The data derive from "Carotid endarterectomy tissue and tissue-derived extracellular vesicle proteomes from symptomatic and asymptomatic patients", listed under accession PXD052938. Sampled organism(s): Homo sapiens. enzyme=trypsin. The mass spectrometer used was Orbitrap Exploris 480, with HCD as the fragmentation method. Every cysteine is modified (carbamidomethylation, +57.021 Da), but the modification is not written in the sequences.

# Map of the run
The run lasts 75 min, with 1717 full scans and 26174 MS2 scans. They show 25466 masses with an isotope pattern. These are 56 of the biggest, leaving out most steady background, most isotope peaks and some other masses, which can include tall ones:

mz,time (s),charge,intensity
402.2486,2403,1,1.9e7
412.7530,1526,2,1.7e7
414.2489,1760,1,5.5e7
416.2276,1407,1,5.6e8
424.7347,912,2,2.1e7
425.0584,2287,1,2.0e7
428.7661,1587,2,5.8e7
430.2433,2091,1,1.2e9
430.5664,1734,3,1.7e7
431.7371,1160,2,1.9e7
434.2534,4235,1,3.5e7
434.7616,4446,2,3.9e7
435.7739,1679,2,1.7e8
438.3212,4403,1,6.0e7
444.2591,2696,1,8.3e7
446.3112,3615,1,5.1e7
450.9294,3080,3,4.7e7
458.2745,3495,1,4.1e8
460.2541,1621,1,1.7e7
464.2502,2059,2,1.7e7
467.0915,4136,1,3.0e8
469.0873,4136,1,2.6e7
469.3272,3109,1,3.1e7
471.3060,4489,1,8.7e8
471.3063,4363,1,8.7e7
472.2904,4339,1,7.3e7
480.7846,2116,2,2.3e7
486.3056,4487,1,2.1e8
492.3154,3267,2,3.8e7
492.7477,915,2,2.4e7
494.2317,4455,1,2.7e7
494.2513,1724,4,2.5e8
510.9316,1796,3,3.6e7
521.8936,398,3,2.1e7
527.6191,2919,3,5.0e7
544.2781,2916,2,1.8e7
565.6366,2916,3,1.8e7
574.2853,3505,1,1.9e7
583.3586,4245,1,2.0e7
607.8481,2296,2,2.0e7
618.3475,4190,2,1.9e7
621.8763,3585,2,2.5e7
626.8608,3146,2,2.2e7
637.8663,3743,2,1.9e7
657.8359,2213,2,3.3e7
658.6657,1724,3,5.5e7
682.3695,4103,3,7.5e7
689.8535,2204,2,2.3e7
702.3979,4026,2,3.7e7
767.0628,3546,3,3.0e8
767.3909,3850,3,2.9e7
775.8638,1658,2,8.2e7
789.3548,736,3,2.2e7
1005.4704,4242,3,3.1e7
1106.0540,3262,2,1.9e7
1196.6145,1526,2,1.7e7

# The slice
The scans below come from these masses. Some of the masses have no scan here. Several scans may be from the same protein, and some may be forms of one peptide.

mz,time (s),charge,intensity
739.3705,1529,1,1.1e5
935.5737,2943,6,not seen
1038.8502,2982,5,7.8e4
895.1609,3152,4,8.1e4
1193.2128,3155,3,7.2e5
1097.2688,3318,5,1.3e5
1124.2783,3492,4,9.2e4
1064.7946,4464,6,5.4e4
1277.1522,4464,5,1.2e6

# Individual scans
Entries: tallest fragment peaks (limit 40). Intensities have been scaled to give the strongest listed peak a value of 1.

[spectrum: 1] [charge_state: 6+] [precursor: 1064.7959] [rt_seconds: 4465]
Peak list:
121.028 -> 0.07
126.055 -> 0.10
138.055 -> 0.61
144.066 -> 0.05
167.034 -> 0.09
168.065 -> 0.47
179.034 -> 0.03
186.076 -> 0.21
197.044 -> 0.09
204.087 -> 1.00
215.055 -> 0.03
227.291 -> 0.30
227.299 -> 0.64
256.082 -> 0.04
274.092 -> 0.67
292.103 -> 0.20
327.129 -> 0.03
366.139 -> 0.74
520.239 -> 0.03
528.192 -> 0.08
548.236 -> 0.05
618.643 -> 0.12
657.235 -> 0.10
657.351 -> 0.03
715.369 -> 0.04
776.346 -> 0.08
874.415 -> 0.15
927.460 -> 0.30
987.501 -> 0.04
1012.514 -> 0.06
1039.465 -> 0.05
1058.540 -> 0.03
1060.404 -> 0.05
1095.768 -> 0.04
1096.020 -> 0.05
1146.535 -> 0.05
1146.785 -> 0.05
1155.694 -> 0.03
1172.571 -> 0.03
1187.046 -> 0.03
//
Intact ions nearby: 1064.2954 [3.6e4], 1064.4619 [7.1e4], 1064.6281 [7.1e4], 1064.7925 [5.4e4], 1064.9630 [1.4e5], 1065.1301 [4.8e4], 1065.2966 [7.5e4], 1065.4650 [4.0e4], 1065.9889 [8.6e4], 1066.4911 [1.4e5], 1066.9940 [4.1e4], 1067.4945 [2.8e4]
Peptide candidates: no peptide assigned

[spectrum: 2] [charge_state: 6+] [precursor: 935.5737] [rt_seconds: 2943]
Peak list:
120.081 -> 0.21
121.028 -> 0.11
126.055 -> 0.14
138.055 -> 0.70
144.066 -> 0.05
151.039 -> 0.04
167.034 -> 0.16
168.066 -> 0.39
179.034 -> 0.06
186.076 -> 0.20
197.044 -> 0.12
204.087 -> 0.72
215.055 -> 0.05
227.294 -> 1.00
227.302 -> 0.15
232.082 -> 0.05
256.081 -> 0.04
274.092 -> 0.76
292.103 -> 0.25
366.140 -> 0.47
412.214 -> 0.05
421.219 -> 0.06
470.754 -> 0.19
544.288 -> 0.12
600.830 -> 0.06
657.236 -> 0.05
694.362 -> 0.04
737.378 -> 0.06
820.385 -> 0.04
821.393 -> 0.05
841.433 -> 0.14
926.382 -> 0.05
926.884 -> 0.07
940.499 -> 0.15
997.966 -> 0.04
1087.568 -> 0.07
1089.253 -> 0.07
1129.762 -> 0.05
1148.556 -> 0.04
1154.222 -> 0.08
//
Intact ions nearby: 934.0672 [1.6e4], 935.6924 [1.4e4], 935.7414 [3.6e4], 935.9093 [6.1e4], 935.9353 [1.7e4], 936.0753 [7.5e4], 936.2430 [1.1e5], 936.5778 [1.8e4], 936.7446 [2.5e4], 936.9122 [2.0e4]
Peptide candidates: none found

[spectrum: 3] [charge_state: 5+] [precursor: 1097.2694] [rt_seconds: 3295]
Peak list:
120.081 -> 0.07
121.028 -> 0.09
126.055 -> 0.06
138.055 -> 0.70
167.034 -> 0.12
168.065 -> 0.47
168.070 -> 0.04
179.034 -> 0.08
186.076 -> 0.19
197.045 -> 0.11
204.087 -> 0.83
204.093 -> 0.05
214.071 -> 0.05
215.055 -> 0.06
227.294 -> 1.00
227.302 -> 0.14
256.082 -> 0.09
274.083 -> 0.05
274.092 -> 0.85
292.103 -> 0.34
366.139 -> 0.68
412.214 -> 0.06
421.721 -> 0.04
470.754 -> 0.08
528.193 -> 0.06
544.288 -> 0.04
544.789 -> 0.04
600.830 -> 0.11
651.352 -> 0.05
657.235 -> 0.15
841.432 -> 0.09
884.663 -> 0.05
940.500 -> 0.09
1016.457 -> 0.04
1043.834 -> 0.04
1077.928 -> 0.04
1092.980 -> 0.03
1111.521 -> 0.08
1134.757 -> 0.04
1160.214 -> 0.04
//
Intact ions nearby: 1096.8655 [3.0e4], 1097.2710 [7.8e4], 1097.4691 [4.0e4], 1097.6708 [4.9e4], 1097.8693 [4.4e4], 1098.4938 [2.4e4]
Peptide candidates: not identified

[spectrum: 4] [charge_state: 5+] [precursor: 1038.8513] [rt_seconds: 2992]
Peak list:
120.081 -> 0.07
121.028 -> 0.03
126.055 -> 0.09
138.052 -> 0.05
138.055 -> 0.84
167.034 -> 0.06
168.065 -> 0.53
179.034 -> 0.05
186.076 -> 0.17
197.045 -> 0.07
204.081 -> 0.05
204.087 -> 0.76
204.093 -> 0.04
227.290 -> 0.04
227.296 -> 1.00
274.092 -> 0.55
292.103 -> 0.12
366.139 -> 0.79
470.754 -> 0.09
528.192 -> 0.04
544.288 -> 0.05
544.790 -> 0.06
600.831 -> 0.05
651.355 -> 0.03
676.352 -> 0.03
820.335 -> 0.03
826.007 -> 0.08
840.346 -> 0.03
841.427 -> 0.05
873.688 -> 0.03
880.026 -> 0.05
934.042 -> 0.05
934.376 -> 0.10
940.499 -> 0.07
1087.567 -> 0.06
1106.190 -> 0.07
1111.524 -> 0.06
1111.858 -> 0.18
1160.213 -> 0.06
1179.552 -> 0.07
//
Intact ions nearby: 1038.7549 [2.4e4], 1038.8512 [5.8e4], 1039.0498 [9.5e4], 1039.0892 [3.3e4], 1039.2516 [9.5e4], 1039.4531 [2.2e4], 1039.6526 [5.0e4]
Peptide candidates: unknown

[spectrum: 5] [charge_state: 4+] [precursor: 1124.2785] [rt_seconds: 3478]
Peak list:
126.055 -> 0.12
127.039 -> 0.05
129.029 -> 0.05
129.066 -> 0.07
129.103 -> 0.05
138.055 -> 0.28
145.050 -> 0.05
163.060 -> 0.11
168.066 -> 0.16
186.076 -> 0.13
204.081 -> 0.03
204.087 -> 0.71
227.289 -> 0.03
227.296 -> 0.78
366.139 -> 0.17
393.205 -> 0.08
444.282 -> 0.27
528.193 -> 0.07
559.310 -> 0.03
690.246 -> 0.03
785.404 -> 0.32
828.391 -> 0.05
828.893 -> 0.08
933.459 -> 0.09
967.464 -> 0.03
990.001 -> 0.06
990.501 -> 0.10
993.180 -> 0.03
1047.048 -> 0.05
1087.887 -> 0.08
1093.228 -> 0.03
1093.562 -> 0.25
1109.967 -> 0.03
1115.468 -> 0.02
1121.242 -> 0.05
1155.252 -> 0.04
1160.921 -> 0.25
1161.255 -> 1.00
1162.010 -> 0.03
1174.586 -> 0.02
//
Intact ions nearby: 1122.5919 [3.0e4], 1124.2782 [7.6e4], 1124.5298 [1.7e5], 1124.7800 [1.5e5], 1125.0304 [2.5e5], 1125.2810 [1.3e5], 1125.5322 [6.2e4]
Peptide candidates:
- IEFDERGNVISSHGNPILLN(HexNAc2Hex5)SSIPEDPSIK (confidence 90%)
From: 5'-nucleotidase (NT5E, P21589)
Assigned peaks: 204.087 [HexNAc], 785.404 [y7], 138.055 [HexNAc fragment], 444.282 [y4], 1160.921 [Y1^3+], 366.139 [HexHexNAc], 168.066 [HexNAc-2H2O], 186.076 [HexNAc-H2O], 990.501 [b18^2+ iso1], 933.459 [b17^2+], 828.893 [b15^2+ iso1], 393.205 [y7^2+], 528.193 [Hex2HexNAc], 990.001 [b18^2+], 828.391 [b15^2+], 129.103 [y1-18], 559.310 [y5], 1093.228 [Y0^3+]

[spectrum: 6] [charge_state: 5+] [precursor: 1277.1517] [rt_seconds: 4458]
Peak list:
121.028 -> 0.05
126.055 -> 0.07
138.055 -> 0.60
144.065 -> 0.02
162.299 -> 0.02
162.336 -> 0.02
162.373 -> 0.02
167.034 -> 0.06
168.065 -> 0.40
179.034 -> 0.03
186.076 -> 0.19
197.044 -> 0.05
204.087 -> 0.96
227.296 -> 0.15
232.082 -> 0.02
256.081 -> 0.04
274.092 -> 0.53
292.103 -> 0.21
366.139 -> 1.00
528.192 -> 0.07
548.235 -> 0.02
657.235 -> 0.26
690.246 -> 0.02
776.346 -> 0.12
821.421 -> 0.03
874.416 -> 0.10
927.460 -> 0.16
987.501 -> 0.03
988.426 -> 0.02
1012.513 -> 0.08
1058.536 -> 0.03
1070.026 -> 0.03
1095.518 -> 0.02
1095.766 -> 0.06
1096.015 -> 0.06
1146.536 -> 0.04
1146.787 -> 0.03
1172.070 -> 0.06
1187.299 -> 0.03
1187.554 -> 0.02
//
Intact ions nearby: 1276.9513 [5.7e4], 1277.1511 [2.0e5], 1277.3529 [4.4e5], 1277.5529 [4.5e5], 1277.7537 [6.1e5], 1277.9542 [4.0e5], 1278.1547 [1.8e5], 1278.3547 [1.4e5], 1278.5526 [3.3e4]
Peptide candidates: no reliable match

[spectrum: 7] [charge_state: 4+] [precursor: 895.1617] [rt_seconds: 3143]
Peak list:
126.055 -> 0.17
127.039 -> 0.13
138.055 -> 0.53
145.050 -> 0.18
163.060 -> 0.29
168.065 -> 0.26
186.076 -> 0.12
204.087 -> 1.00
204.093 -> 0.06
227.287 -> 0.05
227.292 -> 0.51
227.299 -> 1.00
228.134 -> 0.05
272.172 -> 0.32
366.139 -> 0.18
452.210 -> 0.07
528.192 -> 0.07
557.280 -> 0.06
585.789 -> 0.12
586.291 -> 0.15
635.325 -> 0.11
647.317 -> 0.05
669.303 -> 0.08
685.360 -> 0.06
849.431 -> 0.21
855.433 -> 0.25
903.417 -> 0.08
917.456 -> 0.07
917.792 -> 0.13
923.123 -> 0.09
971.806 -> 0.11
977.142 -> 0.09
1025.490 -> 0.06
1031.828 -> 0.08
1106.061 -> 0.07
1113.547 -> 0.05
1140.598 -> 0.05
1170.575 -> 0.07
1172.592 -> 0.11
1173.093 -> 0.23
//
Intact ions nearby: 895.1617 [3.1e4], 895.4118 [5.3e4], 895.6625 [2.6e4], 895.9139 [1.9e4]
Peptide candidates:
- QPQPNVSELVVGPLPHPSYM(ox)R, glycosylated (about 1216 Da of glycan, composition uncertain) (confidence 90%)
From: Amine oxidase [copper-containing] 3 (AOC3, Q16853) (or a close relative)
Assigned peaks: 204.087 [HexNAc], 138.055 [HexNAc fragment], 168.065 [HexNAc-2H2O], 855.433 [Y1^3+], 849.431 [y15^2+], 366.139 [HexHexNAc], 586.291 [y10^2+ iso1], 186.076 [HexNAc-H2O], 585.789 [y10^2+], 635.325 [y11^2+], 977.142 [Y3^3+], 923.123 [Y2^3+], 669.303 [y5], 903.417 [y7], 452.210 [y7^2+], 528.192 [Hex2HexNAc], 1170.575 [y10], 557.280 [y9^2+], 1113.547 [y9], 647.317 [b6-17]

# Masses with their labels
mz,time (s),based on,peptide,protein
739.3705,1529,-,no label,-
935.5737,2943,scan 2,no label,-
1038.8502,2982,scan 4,no label,-
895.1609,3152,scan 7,QPQPNVSELVVGPLPHPSYM(ox)R carrying about 1216 Da of N-glycan of unsettled composition,AOC3 (or a close relative)
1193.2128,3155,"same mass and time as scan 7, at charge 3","QPQPNVSELVVGPLPHPSYM(ox)R with an N-glycan of about 1216 Da, composition not settled",AOC3 (or a close relative)
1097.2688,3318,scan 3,no label,-
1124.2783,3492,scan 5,IEFDERGNVISSHGNPILLN(HexNAc2Hex5)SSIPEDPSIK,NT5E
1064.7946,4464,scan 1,no label,-
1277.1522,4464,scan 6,no label,-